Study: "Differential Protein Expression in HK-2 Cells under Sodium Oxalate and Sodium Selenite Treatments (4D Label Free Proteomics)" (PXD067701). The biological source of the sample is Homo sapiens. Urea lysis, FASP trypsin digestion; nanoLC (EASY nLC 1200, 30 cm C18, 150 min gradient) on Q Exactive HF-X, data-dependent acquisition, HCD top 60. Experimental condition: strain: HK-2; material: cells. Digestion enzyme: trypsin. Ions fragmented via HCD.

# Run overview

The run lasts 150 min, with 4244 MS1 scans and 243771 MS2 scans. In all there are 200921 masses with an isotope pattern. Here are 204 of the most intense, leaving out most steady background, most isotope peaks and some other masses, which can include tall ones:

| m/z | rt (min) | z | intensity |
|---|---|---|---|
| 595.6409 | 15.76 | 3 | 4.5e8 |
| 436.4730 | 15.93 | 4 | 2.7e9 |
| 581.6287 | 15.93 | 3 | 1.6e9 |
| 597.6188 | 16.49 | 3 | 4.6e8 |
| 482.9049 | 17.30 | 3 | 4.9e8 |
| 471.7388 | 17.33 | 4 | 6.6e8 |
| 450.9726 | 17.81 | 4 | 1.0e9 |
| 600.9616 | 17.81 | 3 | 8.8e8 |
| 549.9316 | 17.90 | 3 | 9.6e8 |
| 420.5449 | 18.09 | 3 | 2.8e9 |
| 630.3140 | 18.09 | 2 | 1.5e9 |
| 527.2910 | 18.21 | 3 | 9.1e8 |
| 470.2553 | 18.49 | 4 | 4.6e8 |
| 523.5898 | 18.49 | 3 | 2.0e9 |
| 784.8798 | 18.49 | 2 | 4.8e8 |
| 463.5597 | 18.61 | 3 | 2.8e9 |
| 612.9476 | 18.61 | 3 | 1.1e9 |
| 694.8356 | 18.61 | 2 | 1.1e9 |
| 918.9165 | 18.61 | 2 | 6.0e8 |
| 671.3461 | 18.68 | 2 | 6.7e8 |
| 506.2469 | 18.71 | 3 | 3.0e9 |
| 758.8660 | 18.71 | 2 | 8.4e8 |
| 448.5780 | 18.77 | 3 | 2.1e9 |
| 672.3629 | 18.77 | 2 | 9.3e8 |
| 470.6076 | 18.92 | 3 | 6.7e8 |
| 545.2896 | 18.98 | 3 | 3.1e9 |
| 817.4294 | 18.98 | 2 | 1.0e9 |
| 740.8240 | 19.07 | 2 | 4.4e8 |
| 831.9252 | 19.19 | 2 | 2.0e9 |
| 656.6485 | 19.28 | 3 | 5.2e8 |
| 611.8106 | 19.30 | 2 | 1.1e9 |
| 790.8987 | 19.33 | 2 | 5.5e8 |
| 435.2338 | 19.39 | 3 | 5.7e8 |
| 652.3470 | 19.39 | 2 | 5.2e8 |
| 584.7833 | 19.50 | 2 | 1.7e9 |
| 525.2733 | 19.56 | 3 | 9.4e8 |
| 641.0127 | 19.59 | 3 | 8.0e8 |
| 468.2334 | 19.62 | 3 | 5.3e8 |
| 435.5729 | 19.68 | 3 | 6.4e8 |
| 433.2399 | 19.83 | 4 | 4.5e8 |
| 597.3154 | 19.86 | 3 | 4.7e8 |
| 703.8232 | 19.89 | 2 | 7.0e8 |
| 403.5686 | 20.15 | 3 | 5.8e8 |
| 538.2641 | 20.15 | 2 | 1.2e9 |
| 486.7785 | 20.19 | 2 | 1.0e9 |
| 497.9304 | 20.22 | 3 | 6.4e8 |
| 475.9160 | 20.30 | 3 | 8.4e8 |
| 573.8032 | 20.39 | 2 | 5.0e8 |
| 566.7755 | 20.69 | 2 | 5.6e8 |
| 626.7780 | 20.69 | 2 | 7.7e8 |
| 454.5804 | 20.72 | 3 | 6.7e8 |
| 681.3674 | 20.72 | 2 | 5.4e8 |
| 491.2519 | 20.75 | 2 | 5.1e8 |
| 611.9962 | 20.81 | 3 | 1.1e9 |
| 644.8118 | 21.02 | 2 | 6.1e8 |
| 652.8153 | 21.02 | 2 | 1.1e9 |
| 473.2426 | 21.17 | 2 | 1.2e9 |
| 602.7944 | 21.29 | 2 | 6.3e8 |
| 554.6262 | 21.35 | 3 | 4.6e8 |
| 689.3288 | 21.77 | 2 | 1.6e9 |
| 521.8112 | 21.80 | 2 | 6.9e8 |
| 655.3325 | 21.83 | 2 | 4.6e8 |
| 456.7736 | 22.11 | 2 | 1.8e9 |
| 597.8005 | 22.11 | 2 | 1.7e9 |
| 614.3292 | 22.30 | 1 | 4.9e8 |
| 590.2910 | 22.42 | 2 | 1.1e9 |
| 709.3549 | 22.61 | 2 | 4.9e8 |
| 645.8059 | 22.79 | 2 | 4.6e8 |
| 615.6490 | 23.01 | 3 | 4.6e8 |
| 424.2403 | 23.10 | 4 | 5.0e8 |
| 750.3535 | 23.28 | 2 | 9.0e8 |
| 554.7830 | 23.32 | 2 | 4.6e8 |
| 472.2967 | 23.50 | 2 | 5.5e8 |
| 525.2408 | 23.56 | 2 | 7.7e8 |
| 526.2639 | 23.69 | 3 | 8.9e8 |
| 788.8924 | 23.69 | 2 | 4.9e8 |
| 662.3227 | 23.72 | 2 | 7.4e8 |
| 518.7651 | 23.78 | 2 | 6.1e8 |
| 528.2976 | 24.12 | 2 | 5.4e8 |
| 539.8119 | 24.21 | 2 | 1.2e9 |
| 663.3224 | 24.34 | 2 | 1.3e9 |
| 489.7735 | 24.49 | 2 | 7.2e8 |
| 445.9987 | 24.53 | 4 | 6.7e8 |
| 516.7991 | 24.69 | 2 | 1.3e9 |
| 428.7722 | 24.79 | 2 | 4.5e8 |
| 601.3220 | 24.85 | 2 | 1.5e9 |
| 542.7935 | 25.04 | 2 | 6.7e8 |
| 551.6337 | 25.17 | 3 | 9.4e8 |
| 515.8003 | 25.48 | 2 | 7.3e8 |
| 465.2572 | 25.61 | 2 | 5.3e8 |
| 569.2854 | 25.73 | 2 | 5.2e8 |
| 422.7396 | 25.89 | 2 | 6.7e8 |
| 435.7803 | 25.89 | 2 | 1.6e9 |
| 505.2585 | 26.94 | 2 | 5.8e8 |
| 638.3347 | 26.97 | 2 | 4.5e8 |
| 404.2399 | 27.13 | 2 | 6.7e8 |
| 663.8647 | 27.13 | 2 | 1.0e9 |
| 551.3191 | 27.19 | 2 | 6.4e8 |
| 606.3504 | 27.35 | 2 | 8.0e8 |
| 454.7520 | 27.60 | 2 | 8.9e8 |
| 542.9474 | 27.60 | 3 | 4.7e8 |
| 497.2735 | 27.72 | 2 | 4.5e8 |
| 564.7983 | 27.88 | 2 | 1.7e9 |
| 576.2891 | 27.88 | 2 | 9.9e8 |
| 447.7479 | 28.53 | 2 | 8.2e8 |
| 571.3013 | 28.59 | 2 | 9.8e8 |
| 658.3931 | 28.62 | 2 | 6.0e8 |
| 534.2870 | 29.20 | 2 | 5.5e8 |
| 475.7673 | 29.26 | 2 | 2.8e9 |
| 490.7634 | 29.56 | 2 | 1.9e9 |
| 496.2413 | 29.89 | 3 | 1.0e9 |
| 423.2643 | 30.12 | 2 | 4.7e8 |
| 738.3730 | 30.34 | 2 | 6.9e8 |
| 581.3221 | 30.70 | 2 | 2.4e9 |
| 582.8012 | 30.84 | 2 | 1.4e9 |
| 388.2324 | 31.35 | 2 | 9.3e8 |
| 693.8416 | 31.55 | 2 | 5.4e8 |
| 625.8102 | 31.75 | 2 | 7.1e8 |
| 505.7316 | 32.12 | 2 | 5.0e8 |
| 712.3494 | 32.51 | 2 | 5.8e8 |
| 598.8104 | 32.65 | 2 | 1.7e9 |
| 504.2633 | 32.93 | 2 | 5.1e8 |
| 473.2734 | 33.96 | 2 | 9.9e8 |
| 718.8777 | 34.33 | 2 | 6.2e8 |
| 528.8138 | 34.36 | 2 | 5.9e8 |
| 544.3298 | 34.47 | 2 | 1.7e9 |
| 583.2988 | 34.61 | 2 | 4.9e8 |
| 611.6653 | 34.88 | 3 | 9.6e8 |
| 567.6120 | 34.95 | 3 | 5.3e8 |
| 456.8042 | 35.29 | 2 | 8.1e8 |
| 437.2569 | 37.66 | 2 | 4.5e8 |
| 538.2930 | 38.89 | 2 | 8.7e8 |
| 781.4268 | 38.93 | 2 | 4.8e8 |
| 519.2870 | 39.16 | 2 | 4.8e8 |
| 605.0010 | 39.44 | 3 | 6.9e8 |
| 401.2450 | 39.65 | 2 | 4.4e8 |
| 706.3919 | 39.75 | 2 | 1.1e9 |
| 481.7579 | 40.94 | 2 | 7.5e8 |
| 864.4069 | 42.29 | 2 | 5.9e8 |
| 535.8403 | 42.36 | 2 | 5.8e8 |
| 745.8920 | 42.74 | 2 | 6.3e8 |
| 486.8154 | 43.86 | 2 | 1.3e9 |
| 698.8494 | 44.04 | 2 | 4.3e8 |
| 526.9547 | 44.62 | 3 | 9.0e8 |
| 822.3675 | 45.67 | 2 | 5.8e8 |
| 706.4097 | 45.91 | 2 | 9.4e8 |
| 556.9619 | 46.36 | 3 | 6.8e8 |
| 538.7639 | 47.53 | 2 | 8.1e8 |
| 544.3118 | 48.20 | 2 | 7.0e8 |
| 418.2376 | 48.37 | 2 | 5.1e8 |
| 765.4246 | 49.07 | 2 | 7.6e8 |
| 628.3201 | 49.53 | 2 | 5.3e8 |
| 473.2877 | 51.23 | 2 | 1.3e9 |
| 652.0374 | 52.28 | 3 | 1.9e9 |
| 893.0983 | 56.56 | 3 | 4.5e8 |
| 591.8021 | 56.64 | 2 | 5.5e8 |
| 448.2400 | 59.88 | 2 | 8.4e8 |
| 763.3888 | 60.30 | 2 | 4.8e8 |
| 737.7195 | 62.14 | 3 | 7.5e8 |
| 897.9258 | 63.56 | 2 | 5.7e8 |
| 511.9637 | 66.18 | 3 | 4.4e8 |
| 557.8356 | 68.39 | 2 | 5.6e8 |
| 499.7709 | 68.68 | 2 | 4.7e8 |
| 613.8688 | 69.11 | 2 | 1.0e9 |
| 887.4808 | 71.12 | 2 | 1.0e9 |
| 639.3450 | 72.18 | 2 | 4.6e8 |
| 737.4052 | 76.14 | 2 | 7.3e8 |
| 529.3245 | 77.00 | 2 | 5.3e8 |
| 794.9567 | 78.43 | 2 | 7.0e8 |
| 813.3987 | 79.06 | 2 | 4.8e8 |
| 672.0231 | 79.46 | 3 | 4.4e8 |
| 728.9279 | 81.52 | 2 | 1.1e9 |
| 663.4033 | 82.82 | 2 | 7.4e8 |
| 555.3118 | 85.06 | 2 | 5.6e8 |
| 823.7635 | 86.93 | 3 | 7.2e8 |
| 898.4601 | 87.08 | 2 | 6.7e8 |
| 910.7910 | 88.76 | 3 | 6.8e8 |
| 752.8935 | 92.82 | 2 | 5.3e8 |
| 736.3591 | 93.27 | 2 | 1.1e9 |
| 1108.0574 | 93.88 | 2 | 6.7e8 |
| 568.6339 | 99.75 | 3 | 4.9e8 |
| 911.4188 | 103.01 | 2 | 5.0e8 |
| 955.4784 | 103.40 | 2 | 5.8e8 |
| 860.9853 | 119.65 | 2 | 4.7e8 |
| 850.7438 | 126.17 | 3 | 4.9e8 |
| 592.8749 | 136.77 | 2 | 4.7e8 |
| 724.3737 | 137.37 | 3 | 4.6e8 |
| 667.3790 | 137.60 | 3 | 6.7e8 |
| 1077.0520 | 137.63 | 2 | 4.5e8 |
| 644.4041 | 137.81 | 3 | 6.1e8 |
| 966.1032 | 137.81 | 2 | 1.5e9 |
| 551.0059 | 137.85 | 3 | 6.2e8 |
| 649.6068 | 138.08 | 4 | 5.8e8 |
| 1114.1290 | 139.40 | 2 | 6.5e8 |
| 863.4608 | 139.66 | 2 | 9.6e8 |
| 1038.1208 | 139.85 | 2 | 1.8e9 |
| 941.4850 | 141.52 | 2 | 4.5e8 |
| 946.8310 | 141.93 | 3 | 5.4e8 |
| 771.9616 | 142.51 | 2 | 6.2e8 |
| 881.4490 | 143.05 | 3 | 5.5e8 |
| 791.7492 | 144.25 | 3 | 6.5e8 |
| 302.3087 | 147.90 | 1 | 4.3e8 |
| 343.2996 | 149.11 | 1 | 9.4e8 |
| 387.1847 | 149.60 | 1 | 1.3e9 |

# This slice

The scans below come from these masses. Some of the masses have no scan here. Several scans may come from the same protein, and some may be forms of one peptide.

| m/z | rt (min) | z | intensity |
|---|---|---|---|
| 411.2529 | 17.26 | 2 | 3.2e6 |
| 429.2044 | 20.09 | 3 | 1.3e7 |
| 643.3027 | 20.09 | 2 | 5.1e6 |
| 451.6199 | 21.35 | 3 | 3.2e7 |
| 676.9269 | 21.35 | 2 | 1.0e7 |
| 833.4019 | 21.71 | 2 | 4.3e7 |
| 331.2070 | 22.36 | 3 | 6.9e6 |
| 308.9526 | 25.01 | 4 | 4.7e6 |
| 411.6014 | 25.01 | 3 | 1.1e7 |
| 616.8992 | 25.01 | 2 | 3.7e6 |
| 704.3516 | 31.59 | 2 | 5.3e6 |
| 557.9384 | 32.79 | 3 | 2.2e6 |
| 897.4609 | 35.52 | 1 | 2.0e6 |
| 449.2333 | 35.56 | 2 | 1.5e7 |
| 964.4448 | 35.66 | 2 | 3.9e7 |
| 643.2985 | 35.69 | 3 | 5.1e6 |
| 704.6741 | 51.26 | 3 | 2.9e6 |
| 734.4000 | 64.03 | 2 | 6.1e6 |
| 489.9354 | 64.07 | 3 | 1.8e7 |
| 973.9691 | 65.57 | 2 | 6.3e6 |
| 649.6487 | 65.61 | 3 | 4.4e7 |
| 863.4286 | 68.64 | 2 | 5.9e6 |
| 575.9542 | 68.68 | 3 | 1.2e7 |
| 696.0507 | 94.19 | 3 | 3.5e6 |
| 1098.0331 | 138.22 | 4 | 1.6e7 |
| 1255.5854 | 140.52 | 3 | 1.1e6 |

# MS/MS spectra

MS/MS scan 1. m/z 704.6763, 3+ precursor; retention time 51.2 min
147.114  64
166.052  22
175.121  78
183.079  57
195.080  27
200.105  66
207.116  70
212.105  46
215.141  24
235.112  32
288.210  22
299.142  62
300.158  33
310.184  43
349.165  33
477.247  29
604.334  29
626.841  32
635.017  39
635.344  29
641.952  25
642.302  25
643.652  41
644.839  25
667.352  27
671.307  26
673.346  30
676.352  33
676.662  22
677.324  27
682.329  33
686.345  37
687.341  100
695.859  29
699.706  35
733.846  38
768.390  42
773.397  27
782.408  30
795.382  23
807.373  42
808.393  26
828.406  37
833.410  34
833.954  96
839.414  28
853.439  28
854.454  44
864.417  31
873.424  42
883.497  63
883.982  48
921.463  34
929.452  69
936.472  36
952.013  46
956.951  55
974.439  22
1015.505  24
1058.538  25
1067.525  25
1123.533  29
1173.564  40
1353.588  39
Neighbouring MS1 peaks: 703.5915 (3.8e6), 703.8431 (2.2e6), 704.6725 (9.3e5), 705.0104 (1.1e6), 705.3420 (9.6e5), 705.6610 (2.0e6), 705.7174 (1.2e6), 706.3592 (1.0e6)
Candidates, best first:
1. AQGELFLDDGHTFNYQTR	90%
Source protein: Neutral alpha-glucosidase AB (GANAB, Q14697)
Assigned peaks: 175.121 = y1 | 183.079 = b2-NH3 | 200.105 = b2 | 300.158 = internal GEL | 733.846 = y12++ | 807.373 = y13++ | 828.406 = y6 | 929.452 = y7 | 956.951 = y16++ | 1123.533 = y9 | 1353.588 = y11

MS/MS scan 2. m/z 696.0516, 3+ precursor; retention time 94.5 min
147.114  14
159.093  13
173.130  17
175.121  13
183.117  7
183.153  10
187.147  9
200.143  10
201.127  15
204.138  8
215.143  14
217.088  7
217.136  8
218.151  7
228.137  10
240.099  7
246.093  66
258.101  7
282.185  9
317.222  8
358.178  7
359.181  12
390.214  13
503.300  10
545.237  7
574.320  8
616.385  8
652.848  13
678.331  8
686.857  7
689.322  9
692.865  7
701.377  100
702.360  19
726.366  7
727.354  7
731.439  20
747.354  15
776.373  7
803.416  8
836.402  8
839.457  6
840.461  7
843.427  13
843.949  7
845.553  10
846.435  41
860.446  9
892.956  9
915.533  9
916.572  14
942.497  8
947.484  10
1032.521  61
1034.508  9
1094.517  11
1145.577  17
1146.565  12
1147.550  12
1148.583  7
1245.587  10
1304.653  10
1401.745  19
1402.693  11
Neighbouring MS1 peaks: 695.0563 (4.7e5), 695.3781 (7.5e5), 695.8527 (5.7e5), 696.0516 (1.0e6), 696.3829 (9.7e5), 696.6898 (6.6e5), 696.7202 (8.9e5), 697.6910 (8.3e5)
Candidates, best first:
1. LTGTQALPPLFSLGYHQSR	99%
Source protein: Neutral alpha-glucosidase AB (GANAB, Q14697)
Assigned peaks: 175.121 = y1 | 187.147 = a2 | 215.143 = b2 | 282.185 = internal ALP | 358.178 = internal GTQA | 390.214 = y3 | 652.848 = y11++ | 692.865 = y12-NH3++ | 701.377 = y12++ | 747.354 = y6 | 840.461 = b16-NH3++ | 843.427 = y7-NH3 | 860.446 = y7 | 947.484 = y8 | 1401.745 = y12

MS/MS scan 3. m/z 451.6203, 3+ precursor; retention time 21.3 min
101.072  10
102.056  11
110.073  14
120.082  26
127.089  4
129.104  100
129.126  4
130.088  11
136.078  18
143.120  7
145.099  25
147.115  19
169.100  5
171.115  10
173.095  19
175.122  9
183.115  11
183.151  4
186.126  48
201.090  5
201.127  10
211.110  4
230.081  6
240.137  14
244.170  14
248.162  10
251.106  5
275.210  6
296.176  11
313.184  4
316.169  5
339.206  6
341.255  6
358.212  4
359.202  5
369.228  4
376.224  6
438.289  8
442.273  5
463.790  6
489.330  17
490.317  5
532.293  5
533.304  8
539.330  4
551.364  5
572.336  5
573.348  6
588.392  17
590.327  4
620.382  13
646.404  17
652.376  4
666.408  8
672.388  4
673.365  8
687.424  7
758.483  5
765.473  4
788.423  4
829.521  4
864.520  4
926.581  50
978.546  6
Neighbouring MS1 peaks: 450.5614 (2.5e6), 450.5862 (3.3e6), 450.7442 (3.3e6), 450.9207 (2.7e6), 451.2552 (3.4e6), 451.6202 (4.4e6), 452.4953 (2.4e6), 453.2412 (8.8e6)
Candidates, best first:
1. IGAGKPAAVVLQTK	99%
Source protein: Neutral alpha-glucosidase AB (GANAB, Q14697)
Assigned peaks: 101.072 = imm Q | 129.104 = y1-H2O | 130.088 = y1-NH3 | 143.120 = a2 | 147.115 = y1 | 171.115 = b2 | 240.137 = internal PAA | 248.162 = y2 | 339.206 = internal PAAV | 358.212 = y3-H2O | 359.202 = y3-NH3 | 376.224 = y3 | 442.273 = internal VLQT | 463.790 = y9++ | 551.364 = internal PAAVVL | 620.382 = y13++ | 666.408 = b8 | 758.483 = y7 | 765.473 = b9 | 829.521 = y8 | 926.581 = y9

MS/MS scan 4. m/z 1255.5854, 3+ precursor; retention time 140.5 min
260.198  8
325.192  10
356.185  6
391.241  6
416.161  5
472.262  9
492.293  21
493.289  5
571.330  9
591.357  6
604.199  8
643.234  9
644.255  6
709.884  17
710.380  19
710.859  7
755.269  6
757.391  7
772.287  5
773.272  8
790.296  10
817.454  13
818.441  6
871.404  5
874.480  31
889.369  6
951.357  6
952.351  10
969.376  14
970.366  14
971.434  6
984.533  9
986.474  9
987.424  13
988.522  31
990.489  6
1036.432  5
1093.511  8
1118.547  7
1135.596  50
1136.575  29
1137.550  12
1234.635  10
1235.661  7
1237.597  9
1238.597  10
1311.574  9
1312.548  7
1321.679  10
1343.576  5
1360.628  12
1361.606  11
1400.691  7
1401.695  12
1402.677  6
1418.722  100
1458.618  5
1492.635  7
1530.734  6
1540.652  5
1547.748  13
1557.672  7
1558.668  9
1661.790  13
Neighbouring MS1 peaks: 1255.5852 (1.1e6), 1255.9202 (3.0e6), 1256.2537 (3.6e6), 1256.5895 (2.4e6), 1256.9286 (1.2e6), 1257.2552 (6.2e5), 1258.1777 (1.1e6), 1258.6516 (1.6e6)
Candidates, best first:
1. SYDNYEGSAPNLFVWNDMNEPSVFNGPEVTMLK	99%
Source protein: Neutral alpha-glucosidase AB (GANAB, Q14697)
Assigned peaks: 260.198 = y2 | 391.241 = y3 | 416.161 = internal WND | 472.262 = internal PNLF | 492.293 = y4 | 571.330 = internal PNLFV | 591.357 = y5 | 643.234 = b5 | 709.884 = y13++ | 710.380 = y13++ M+1 | 755.269 = b6-NH3 | 772.287 = b6 | 817.454 = y7 | 874.480 = y8 | 969.376 = b9-H2O | 970.366 = b9-NH3 | 988.522 = y9 | 1118.547 = y10-NH3 | 1135.596 = y10 | 1234.635 = y11 | 1311.574 = b12 | 1321.679 = y12 | 1401.695 = y13-NH3 | 1418.722 = y13 | 1458.618 = b13 | 1530.734 = y14-NH3 | 1540.652 = b14-NH3 | 1547.748 = y14 | 1557.672 = b14 | 1558.668 = b14 M+1 | 1661.790 = y15

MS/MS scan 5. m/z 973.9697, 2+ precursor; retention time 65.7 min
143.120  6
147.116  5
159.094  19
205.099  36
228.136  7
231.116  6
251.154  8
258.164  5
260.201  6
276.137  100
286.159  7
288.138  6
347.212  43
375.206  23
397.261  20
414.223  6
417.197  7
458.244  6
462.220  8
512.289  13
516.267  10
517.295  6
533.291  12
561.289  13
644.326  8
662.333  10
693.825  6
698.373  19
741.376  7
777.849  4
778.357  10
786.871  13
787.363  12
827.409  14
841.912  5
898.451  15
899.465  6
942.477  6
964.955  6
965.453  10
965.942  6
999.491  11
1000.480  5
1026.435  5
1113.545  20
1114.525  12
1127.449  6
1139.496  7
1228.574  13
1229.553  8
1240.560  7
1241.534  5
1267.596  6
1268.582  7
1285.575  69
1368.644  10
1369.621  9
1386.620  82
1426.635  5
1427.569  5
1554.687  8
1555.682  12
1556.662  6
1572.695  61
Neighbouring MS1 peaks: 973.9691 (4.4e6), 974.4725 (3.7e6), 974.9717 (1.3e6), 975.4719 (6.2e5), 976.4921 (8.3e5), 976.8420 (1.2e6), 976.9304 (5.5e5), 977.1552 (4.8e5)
Candidates, best first:
1. FGAVWTGDNTAEWDHLK	99%
Source protein: Neutral alpha-glucosidase AB (GANAB, Q14697)
Assigned peaks: 147.116 = y1 | 159.094 = imm W | 205.099 = b2 | 228.136 = internal GAV | 251.154 = internal HL | 258.164 = internal VW-CO | 260.201 = y2 | 276.137 = b3 | 286.159 = internal VW | 288.138 = internal WT | 347.212 = a4 | 375.206 = b4 | 397.261 = y3 | 458.244 = internal AVWT | 512.289 = y4 | 533.291 = a5 | 561.289 = b5 | 644.326 = b6-H2O | 662.333 = b6 | 693.825 = y12++ | 698.373 = y5 | 777.849 = y13-H2O++ | 778.357 = y13-NH3++ | 786.871 = y13++ | 827.409 = y6 | 898.451 = y7 | 964.955 = precursor-H2O++ | 965.453 = precursor-NH3++ | 999.491 = y8 | 1113.545 = y9 | 1228.574 = y10 | 1267.596 = y11-H2O | 1268.582 = y11-NH3 | 1285.575 = y11 | 1368.644 = y12-H2O | 1369.621 = y12-NH3 | 1386.620 = y12 | 1554.687 = y13-H2O | 1555.682 = y13-NH3 | 1572.695 = y13

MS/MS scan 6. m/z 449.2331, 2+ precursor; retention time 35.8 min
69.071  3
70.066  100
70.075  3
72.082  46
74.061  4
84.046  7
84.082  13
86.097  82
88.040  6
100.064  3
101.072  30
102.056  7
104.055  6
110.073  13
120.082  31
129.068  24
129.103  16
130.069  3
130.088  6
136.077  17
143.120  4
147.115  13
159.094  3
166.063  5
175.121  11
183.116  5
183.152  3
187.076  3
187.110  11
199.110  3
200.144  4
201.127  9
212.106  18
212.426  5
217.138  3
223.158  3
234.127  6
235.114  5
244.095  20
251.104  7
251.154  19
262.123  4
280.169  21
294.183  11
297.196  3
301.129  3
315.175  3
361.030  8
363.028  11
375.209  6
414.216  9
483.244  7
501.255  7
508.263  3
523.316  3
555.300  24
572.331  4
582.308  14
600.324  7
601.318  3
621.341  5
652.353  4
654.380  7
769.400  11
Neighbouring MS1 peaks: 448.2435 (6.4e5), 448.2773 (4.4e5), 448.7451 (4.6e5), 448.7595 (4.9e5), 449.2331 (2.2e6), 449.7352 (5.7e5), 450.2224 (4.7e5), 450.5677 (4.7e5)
Candidates, best first:
1. GADVGGFFK	98%
Source protein: Neutral alpha-glucosidase AB (GANAB, Q14697)
Assigned peaks: 72.082 = imm V | 84.082 = imm K-NH3 | 88.040 = imm D | 101.072 = a2 | 120.082 = imm F | 129.068 = b2 | 129.103 = y1-H2O | 130.088 = y1-NH3 | 147.115 = y1 | 244.095 = b3 | 262.123 = internal GGF | 294.183 = y2 | 555.300 = y5 | 769.400 = y7

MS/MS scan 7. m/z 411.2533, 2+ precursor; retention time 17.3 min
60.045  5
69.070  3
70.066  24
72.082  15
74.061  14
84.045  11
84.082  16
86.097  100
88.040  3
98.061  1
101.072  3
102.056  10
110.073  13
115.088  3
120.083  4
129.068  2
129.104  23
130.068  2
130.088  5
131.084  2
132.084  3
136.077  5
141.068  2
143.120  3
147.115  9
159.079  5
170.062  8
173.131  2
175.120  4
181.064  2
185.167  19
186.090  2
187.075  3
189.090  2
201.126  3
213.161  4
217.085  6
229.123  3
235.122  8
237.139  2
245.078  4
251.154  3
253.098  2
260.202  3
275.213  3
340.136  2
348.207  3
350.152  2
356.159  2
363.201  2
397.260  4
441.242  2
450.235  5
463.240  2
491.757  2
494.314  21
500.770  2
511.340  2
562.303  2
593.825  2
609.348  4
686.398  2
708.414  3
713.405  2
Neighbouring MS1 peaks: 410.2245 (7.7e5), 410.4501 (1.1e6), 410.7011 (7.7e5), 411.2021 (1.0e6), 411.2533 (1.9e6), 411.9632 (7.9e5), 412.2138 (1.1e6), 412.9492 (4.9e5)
Candidates, best first:
1. IVDPHIK	90%
Source protein: Neutral alpha-glucosidase AB (GANAB, Q14697)
Assigned peaks: 70.066 = imm P | 72.082 = imm V | 84.082 = imm K-NH3 | 86.097 = imm L/I | 88.040 = imm D | 110.073 = imm H | 129.104 = y1-H2O | 130.088 = y1-NH3 | 147.115 = y1 | 185.167 = a2 | 213.161 = b2 | 235.122 = internal PH | 251.154 = internal HI | 260.202 = y2 | 348.207 = internal PHI | 350.152 = internal DPH | 397.260 = y3 | 494.314 = y4 | 562.303 = b5 | 609.348 = y5 | 708.414 = y6

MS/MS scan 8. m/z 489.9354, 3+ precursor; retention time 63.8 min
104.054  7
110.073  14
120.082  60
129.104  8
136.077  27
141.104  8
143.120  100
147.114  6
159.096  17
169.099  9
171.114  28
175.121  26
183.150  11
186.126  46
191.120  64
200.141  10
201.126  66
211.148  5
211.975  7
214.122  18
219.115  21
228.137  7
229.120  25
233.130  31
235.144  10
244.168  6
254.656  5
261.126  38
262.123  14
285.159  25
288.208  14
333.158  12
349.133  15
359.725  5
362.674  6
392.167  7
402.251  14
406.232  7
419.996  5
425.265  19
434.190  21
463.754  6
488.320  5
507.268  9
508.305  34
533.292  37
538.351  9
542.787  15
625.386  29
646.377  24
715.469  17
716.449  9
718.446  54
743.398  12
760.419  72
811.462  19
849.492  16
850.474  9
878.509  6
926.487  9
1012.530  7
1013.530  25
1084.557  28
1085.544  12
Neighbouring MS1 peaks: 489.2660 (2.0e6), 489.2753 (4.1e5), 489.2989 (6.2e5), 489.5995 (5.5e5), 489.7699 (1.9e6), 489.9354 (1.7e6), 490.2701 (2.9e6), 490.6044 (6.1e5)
Candidates, best first:
1. GINVASDWSIHLR	99%
Source protein: Neutral alpha-glucosidase AB (GANAB, Q14697)
Assigned peaks: 110.073 = imm H | 143.120 = a2 | 159.096 = imm W | 171.114 = b2 | 175.121 = y1 | 285.159 = b3 | 288.208 = y2 | 406.232 = y6++ | 425.265 = y3 | 463.754 = y7++ | 507.268 = y8++ | 538.351 = y4 | 542.787 = y9++ | 625.386 = y5 | 811.462 = y6 | 926.487 = y7 | 1013.530 = y8 | 1084.557 = y9

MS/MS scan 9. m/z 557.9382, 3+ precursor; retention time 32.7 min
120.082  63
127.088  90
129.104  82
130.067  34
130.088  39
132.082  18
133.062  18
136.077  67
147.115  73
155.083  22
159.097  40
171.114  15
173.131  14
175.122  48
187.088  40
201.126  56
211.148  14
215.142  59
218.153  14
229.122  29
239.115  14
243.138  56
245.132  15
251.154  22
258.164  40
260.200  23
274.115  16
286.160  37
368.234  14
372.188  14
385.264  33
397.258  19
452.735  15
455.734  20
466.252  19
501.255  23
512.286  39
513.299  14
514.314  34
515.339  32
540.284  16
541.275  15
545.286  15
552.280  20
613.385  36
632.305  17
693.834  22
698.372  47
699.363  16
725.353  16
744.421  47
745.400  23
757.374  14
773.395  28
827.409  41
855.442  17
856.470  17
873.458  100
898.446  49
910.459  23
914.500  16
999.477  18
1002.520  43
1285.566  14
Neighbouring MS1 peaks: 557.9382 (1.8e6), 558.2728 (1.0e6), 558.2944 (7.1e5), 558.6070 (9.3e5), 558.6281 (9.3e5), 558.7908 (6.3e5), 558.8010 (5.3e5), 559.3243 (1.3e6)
Compared with scan 5, this peptide measures about 275.13 Da lighter. Shared peaks include that scan's y3, y4, y5, y6, y7, y8, y11 and y12++. Shifted by that mass: that scan's b5 to 286.160 (b2 here).
Candidates, best first:
1. VWTGDNTAEWDHLK	99%
Source protein: Neutral alpha-glucosidase AB (GANAB, Q14697)
Assigned peaks: 129.104 = y1-H2O | 130.088 = y1-NH3 | 147.115 = y1 | 258.164 = a2 | 260.200 = y2 | 286.160 = b2 | 397.258 = y3 | 512.286 = y4 | 693.834 = y12++ | 698.372 = y5 | 827.409 = y6 | 898.446 = y7 | 999.477 = y8 | 1285.566 = y11

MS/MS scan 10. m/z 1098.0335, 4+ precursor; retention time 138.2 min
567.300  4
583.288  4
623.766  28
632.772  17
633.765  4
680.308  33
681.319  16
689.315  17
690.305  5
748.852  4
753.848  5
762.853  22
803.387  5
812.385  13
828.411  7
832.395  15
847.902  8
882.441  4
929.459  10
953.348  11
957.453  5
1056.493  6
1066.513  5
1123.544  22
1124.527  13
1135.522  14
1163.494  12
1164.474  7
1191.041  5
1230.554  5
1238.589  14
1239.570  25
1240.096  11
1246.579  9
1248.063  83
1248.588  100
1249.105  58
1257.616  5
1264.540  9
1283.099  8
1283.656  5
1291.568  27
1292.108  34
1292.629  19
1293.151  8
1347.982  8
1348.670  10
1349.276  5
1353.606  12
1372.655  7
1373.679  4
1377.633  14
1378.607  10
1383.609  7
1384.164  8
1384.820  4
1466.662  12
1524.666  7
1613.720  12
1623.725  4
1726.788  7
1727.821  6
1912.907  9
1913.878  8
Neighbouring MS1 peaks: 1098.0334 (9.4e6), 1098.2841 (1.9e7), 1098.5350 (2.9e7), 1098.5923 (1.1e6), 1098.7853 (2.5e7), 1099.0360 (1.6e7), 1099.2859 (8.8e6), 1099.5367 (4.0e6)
Compared with scan 1, this peptide measures about 2277.10 Da heavier. Recurring here: scan 1's y6, y7, y9 and y11.
Candidates, best first:
1. SSEC[Carbamidomethyl]MKDDPITLFVALSPQGTAQGELFLDDGHTFNYQTR	99%
Source protein: Neutral alpha-glucosidase AB (GANAB, Q14697)
Assigned peaks: 567.300 = y4 | 583.288 = internal PQGTAQ | 623.766 = b11-H2O++ | 632.772 = b11++ | 680.308 = b12-H2O++ | 681.319 = y5 | 689.315 = b12++ | 753.848 = b13-H2O++ | 762.853 = b13++ | 803.387 = b14-H2O++ | 812.385 = b14++ | 828.411 = y6 | 832.395 = y22+++ | 847.902 = b15++ | 929.459 = y7 | 953.348 = b8 | 1056.493 = y18++ | 1066.513 = y8 | 1123.544 = y9 | 1135.522 = y20++ | 1163.494 = b10 | 1191.041 = y21-NH3++ | 1230.554 = b23-NH3++ | 1238.589 = y10 | 1239.570 = y22-NH3++ | 1248.063 = y22++ | 1264.540 = b11 | 1283.099 = y23-NH3++ | 1353.606 = y11 | 1377.633 = b12 | 1466.662 = y12 | 1524.666 = b13 | 1613.720 = y13 | 1623.725 = b14 | 1726.788 = y14 | 1912.907 = y16

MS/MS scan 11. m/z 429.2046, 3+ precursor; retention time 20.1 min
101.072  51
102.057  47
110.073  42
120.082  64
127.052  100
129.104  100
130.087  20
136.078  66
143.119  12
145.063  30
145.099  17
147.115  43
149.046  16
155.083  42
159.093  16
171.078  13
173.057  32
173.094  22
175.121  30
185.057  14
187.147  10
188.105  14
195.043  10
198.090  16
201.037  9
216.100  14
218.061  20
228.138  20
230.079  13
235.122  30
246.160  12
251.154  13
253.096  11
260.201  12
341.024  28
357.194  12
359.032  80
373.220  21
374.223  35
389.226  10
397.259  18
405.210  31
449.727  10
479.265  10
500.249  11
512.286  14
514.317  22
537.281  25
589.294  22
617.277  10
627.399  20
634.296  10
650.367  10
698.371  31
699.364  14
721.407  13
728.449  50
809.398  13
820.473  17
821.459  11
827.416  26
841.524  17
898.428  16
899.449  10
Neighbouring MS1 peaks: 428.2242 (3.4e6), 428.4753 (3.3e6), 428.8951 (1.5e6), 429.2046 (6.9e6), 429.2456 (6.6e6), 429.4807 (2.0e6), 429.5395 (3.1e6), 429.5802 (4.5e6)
Compared with scan 9, the neutral mass is about 386.20 Da lighter. Recurring here: scan 9's y1, y2, y3, y4, y5, y6 and y7.
Candidates, best first:
1. GDNTAEWDHLK	99%
Source protein: Neutral alpha-glucosidase AB (GANAB, Q14697)
Assigned peaks: 102.057 = imm E | 110.073 = imm H | 129.104 = y1-H2O | 130.087 = y1-NH3 | 145.063 = a2 | 147.115 = y1 | 159.093 = imm W | 173.057 = b2 | 260.201 = y2 | 397.259 = y3 | 405.210 = y6-H2O++ | 449.727 = y7++ | 500.249 = y8++ | 512.286 = y4 | 698.371 = y5 | 809.398 = y6-H2O | 827.416 = y6 | 898.428 = y7

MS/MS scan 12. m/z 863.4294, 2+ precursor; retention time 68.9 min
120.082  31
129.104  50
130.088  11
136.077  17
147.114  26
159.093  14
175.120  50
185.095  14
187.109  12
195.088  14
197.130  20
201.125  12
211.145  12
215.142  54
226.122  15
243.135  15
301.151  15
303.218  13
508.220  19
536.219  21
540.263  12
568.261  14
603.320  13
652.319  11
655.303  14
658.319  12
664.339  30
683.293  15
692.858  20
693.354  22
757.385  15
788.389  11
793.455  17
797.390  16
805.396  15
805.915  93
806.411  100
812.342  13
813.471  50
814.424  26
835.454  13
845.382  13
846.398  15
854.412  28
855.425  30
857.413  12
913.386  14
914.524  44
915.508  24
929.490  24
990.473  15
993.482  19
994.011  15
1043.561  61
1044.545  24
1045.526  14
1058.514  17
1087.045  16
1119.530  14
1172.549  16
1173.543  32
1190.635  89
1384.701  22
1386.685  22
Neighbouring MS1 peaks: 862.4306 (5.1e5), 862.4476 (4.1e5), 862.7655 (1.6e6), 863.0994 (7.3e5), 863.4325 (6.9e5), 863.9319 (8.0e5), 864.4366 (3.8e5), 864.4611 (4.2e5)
Candidates, best first:
1. DPEGHFETPIWIER	99%
Source protein: Neutral alpha-glucosidase AB (GANAB, Q14697)
Assigned peaks: 120.082 = imm F | 159.093 = imm W | 175.120 = y1 | 185.095 = a2 | 195.088 = internal GH | 211.145 = internal PI | 215.142 = internal IE-CO | 243.135 = internal IE | 508.220 = a5 | 536.219 = b5 | 568.261 = internal PEGHF | 603.320 = y4 | 655.303 = b11++ | 664.339 = y10++ | 683.293 = b6 | 692.858 = y11++ | 693.354 = y11++ M+1 | 757.385 = y12++ | 797.390 = y13-NH3++ | 805.915 = y13++ | 806.411 = y13++ M+1 | 812.342 = b7 | 813.471 = y6 | 854.412 = precursor-H2O++ | 913.386 = b8 | 914.524 = y7 | 1043.561 = y8 | 1190.635 = y9 | 1384.701 = y11

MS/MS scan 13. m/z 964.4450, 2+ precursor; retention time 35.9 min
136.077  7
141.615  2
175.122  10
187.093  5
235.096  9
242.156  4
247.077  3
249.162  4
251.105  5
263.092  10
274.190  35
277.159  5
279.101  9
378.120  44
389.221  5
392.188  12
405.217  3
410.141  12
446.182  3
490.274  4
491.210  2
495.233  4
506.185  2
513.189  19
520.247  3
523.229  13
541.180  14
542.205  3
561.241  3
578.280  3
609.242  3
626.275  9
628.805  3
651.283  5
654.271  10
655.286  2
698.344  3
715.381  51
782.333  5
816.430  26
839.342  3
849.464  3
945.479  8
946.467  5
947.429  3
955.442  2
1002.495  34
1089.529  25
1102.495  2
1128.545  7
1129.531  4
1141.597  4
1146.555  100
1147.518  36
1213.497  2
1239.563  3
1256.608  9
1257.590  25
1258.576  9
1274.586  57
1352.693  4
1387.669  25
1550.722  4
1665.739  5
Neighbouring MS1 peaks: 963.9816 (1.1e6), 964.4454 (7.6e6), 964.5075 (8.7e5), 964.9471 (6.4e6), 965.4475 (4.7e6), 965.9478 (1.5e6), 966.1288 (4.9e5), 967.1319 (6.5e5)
Candidates, best first:
1. MMDYLQGSGETPQTDVR	99%
Source protein: Neutral alpha-glucosidase AB (GANAB, Q14697)
Assigned peaks: 136.077 = imm Y | 175.122 = y1 | 235.096 = a2 | 247.077 = internal MD | 249.162 = internal YL-CO | 251.105 = internal DY-CO | 263.092 = b2 | 274.190 = y2 | 277.159 = internal YL | 279.101 = internal DY | 378.120 = b3 | 389.221 = y3 | 392.188 = internal DYL | 405.217 = internal YLQ | 410.141 = internal MDY | 490.274 = y4 | 513.189 = a4 | 520.247 = internal DYLQ | 523.229 = internal MDYL | 541.180 = b4 | 626.275 = a5 | 628.805 = y12-H2O++ | 654.271 = b5 | 698.344 = y6-NH3 | 715.381 = y6 | 782.333 = b6 | 816.430 = y7 | 839.342 = b7 | 945.479 = y8 | 955.442 = precursor-H2O++ | 1002.495 = y9 | 1089.529 = y10 | 1128.545 = y11-H2O | 1129.531 = y11-NH3 | 1146.555 = y11 | 1213.497 = b11 | 1256.608 = y12-H2O | 1257.590 = y12-NH3 | 1274.586 = y12 | 1387.669 = y13

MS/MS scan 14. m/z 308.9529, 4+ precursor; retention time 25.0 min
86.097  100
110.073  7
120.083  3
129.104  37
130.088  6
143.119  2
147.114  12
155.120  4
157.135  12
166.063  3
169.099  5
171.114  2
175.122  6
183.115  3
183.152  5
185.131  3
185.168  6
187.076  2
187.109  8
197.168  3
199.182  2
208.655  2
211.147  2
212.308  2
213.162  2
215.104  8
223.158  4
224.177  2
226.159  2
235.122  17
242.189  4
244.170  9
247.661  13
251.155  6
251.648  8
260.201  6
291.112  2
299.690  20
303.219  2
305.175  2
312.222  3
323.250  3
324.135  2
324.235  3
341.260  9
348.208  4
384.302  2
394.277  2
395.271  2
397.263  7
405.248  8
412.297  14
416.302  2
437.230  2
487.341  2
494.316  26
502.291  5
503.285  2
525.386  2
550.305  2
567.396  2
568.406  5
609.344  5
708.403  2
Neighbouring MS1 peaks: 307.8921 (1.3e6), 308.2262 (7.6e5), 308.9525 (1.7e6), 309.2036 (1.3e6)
Compared with scan 7, the neutral mass is about 411.29 Da heavier. Shared peaks include that scan's y1, y2, y3, y4 and y5.
Candidates, best first:
1. KLVAIVDPHIK	99%
Source protein: Neutral alpha-glucosidase AB (GANAB, Q14697)
Assigned peaks: 86.097 = imm L/I | 110.073 = imm H | 129.104 = y1-H2O | 130.088 = y1-NH3 | 143.119 = internal VA-CO | 147.114 = y1 | 157.135 = internal AI-CO | 171.114 = internal VA | 185.131 = internal AI | 185.168 = internal LV-CO | 187.109 = internal VD-CO | 213.162 = internal LV | 215.104 = internal VD | 223.158 = internal HI-CO | 224.177 = b2-H2O | 235.122 = internal PH | 242.189 = b2 | 247.661 = y4++ | 251.155 = internal HI | 260.201 = y2 | 305.175 = y5++ | 323.250 = b3-H2O | 324.235 = b3-NH3 | 341.260 = b3 | 348.208 = internal PHI | 384.302 = a4 | 395.271 = b4-NH3 | 397.263 = y3 | 412.297 = b4 | 494.316 = y4 | 525.386 = b5 | 609.344 = y5

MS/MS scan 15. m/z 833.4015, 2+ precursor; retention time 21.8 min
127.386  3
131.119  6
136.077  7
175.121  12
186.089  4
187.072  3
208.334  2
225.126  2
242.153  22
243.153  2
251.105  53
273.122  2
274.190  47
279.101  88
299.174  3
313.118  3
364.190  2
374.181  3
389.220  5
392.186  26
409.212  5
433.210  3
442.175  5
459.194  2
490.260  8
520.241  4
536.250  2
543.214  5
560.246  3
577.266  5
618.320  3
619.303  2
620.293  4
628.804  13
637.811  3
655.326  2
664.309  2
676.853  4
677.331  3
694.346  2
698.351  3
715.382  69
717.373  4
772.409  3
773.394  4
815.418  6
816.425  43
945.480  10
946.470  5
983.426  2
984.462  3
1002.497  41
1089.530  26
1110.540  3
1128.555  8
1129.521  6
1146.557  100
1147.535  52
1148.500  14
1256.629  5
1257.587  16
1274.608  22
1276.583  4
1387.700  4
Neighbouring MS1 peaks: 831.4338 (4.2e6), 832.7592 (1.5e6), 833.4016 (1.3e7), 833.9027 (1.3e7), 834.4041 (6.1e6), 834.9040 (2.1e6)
Against scan 13, this peptide measures about 262.09 Da lighter. The peaks in common include that scan's y3, y6, y7, y8, y9, y10, y11 and y12. Shifted by that mass: scan 13's b4 to 279.101 (b2 here), b5 to 392.186 (b3 here), b6 to 520.241 (b4 here), b7 to 577.266 (b5 here).
Candidates, best first:
1. DYLQGSGETPQTDVR	99%
Source protein: Neutral alpha-glucosidase AB (GANAB, Q14697)
Assigned peaks: 136.077 = imm Y | 175.121 = y1 | 186.089 = internal QG | 187.072 = internal GE | 242.153 = internal LQ | 251.105 = a2 | 273.122 = internal QGS | 274.190 = y2 | 279.101 = b2 | 299.174 = internal LQG | 364.190 = a3 | 374.181 = b3-H2O | 389.220 = y3 | 392.186 = b3 | 490.260 = y4 | 520.241 = b4 | 560.246 = b5-NH3 | 577.266 = b5 | 618.320 = y5 | 628.804 = y12-H2O++ | 637.811 = y12++ | 664.309 = b6 | 694.346 = y13++ | 698.351 = y6-NH3 | 715.382 = y6 | 816.425 = y7 | 945.480 = y8 | 1002.497 = y9 | 1089.530 = y10 | 1128.555 = y11-H2O | 1129.521 = y11-NH3 | 1146.557 = y11 | 1257.587 = y12-NH3 | 1274.608 = y12 | 1387.700 = y13

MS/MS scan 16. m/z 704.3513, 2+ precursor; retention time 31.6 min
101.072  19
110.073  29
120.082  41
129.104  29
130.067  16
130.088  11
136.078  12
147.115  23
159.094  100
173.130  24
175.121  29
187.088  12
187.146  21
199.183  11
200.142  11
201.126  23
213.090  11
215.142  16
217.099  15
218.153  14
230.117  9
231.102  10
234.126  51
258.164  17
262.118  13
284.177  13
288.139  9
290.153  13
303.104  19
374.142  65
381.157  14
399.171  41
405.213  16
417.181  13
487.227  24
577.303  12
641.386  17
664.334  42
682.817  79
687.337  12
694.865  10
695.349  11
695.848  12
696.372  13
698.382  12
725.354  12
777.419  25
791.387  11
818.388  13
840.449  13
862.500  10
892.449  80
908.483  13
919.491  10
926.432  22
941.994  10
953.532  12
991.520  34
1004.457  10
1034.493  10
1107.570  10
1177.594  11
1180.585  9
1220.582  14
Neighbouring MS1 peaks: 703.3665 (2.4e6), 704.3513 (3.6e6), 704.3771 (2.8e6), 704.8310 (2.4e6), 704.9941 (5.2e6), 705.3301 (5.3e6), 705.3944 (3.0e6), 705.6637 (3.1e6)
Candidates, best first:
1. ETWVDISSNTAGK	98%
Source protein: Neutral alpha-glucosidase AB (GANAB, Q14697)
Assigned peaks: 129.104 = y1-H2O | 130.088 = y1-NH3 | 147.115 = y1 | 159.094 = imm W | 213.090 = b2-H2O | 230.117 = internal TAG | 231.102 = b2 | 399.171 = b3-H2O | 417.181 = b3 | 577.303 = y6 | 664.334 = y7 | 695.349 = precursor-H2O++ | 695.848 = precursor-H2O++ M+1 | 777.419 = y8 | 892.449 = y9 | 991.520 = y10 | 1177.594 = y11

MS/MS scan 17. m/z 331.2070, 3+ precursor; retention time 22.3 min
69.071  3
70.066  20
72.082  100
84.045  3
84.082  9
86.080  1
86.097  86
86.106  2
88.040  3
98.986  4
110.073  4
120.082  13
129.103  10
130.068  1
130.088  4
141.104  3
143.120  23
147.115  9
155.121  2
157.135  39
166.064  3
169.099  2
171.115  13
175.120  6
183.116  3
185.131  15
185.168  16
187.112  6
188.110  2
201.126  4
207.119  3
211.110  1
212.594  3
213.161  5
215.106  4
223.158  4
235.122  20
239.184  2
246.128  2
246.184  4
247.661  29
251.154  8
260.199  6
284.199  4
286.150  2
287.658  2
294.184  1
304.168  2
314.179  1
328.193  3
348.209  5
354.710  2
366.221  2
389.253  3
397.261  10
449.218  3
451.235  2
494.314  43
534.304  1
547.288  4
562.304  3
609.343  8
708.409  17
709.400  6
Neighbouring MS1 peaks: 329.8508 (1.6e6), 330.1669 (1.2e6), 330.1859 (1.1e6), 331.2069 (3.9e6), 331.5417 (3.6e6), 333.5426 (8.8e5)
Relative to scan 7, the neutral mass is about 170.11 Da heavier. The peaks in common include scan 7's y1, y2, y3, y4, y5 and y6.
Candidates, best first:
1. VAIVDPHIK	99%
Source protein: Neutral alpha-glucosidase AB (GANAB, Q14697)
Assigned peaks: 70.066 = imm P | 72.082 = imm V | 84.082 = imm K-NH3 | 86.097 = imm L/I | 88.040 = imm D | 110.073 = imm H | 129.103 = y1-H2O | 130.088 = y1-NH3 | 143.120 = a2 | 147.115 = y1 | 157.135 = internal AI-CO | 171.115 = b2 | 185.131 = internal AI | 185.168 = internal IV-CO | 187.112 = internal VD-CO | 213.161 = internal IV | 215.106 = internal VD | 223.158 = internal HI-CO | 235.122 = internal PH | 247.661 = y4++ | 251.154 = internal HI | 260.199 = y2 | 284.199 = b3 | 328.193 = internal IVD | 348.209 = internal PHI | 354.710 = y6++ | 397.261 = y3 | 449.218 = internal VDPH | 494.314 = y4 | 609.343 = y5 | 708.409 = y6

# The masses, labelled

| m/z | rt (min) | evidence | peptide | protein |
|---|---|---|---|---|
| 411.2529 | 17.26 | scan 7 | IVDPHIK | GANAB |
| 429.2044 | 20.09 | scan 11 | GDNTAEWDHLK | GANAB |
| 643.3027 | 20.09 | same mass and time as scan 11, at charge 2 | GDNTAEWDHLK | GANAB |
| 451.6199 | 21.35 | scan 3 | IGAGKPAAVVLQTK | GANAB |
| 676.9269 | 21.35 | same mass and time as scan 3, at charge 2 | IGAGKPAAVVLQTK | GANAB |
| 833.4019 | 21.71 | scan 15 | DYLQGSGETPQTDVR | GANAB |
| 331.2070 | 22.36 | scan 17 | VAIVDPHIK | GANAB |
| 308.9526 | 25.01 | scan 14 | KLVAIVDPHIK | GANAB |
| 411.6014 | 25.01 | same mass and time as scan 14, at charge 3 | KLVAIVDPHIK | GANAB |
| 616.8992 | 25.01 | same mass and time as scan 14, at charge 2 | KLVAIVDPHIK | GANAB |
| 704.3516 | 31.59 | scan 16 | ETWVDISSNTAGK | GANAB |
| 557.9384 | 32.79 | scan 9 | VWTGDNTAEWDHLK | GANAB |
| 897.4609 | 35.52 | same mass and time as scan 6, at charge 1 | GADVGGFFK | GANAB |
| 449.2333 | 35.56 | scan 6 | GADVGGFFK | GANAB |
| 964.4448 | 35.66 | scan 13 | MMDYLQGSGETPQTDVR | GANAB |
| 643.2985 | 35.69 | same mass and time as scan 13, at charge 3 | MMDYLQGSGETPQTDVR | GANAB |
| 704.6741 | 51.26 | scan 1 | AQGELFLDDGHTFNYQTR | GANAB |
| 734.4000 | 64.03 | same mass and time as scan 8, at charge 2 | GINVASDWSIHLR | GANAB |
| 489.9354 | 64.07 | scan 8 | GINVASDWSIHLR | GANAB |
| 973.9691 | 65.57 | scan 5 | FGAVWTGDNTAEWDHLK | GANAB |
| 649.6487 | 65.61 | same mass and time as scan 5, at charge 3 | FGAVWTGDNTAEWDHLK | GANAB |
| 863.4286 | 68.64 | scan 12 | DPEGHFETPIWIER | GANAB |
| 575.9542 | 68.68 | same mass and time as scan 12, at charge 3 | DPEGHFETPIWIER | GANAB |
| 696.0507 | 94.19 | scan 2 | LTGTQALPPLFSLGYHQSR | GANAB |
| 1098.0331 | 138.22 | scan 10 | SSEC[Carbamidomethyl]MKDDPITLFVALSPQGTAQGELFLDDGHTFNYQTR | GANAB |
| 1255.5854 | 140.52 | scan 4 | SYDNYEGSAPNLFVWNDMNEPSVFNGPEVTMLK | GANAB |

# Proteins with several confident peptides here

- Scans 1, 2, 3, 4, 5, 6, 7, 8, 9, 10, 11, 12, 13, 14, 15, 16 and 17: 17 peptides of Neutral alpha-glucosidase AB (GANAB, Q14697). These scans cover residues 320-332, 338-354, 382-400, 462-472, 526-558, 611-627, 645-653, 819-857, 878-891, 895-908 and 932-944 of its 944 residues.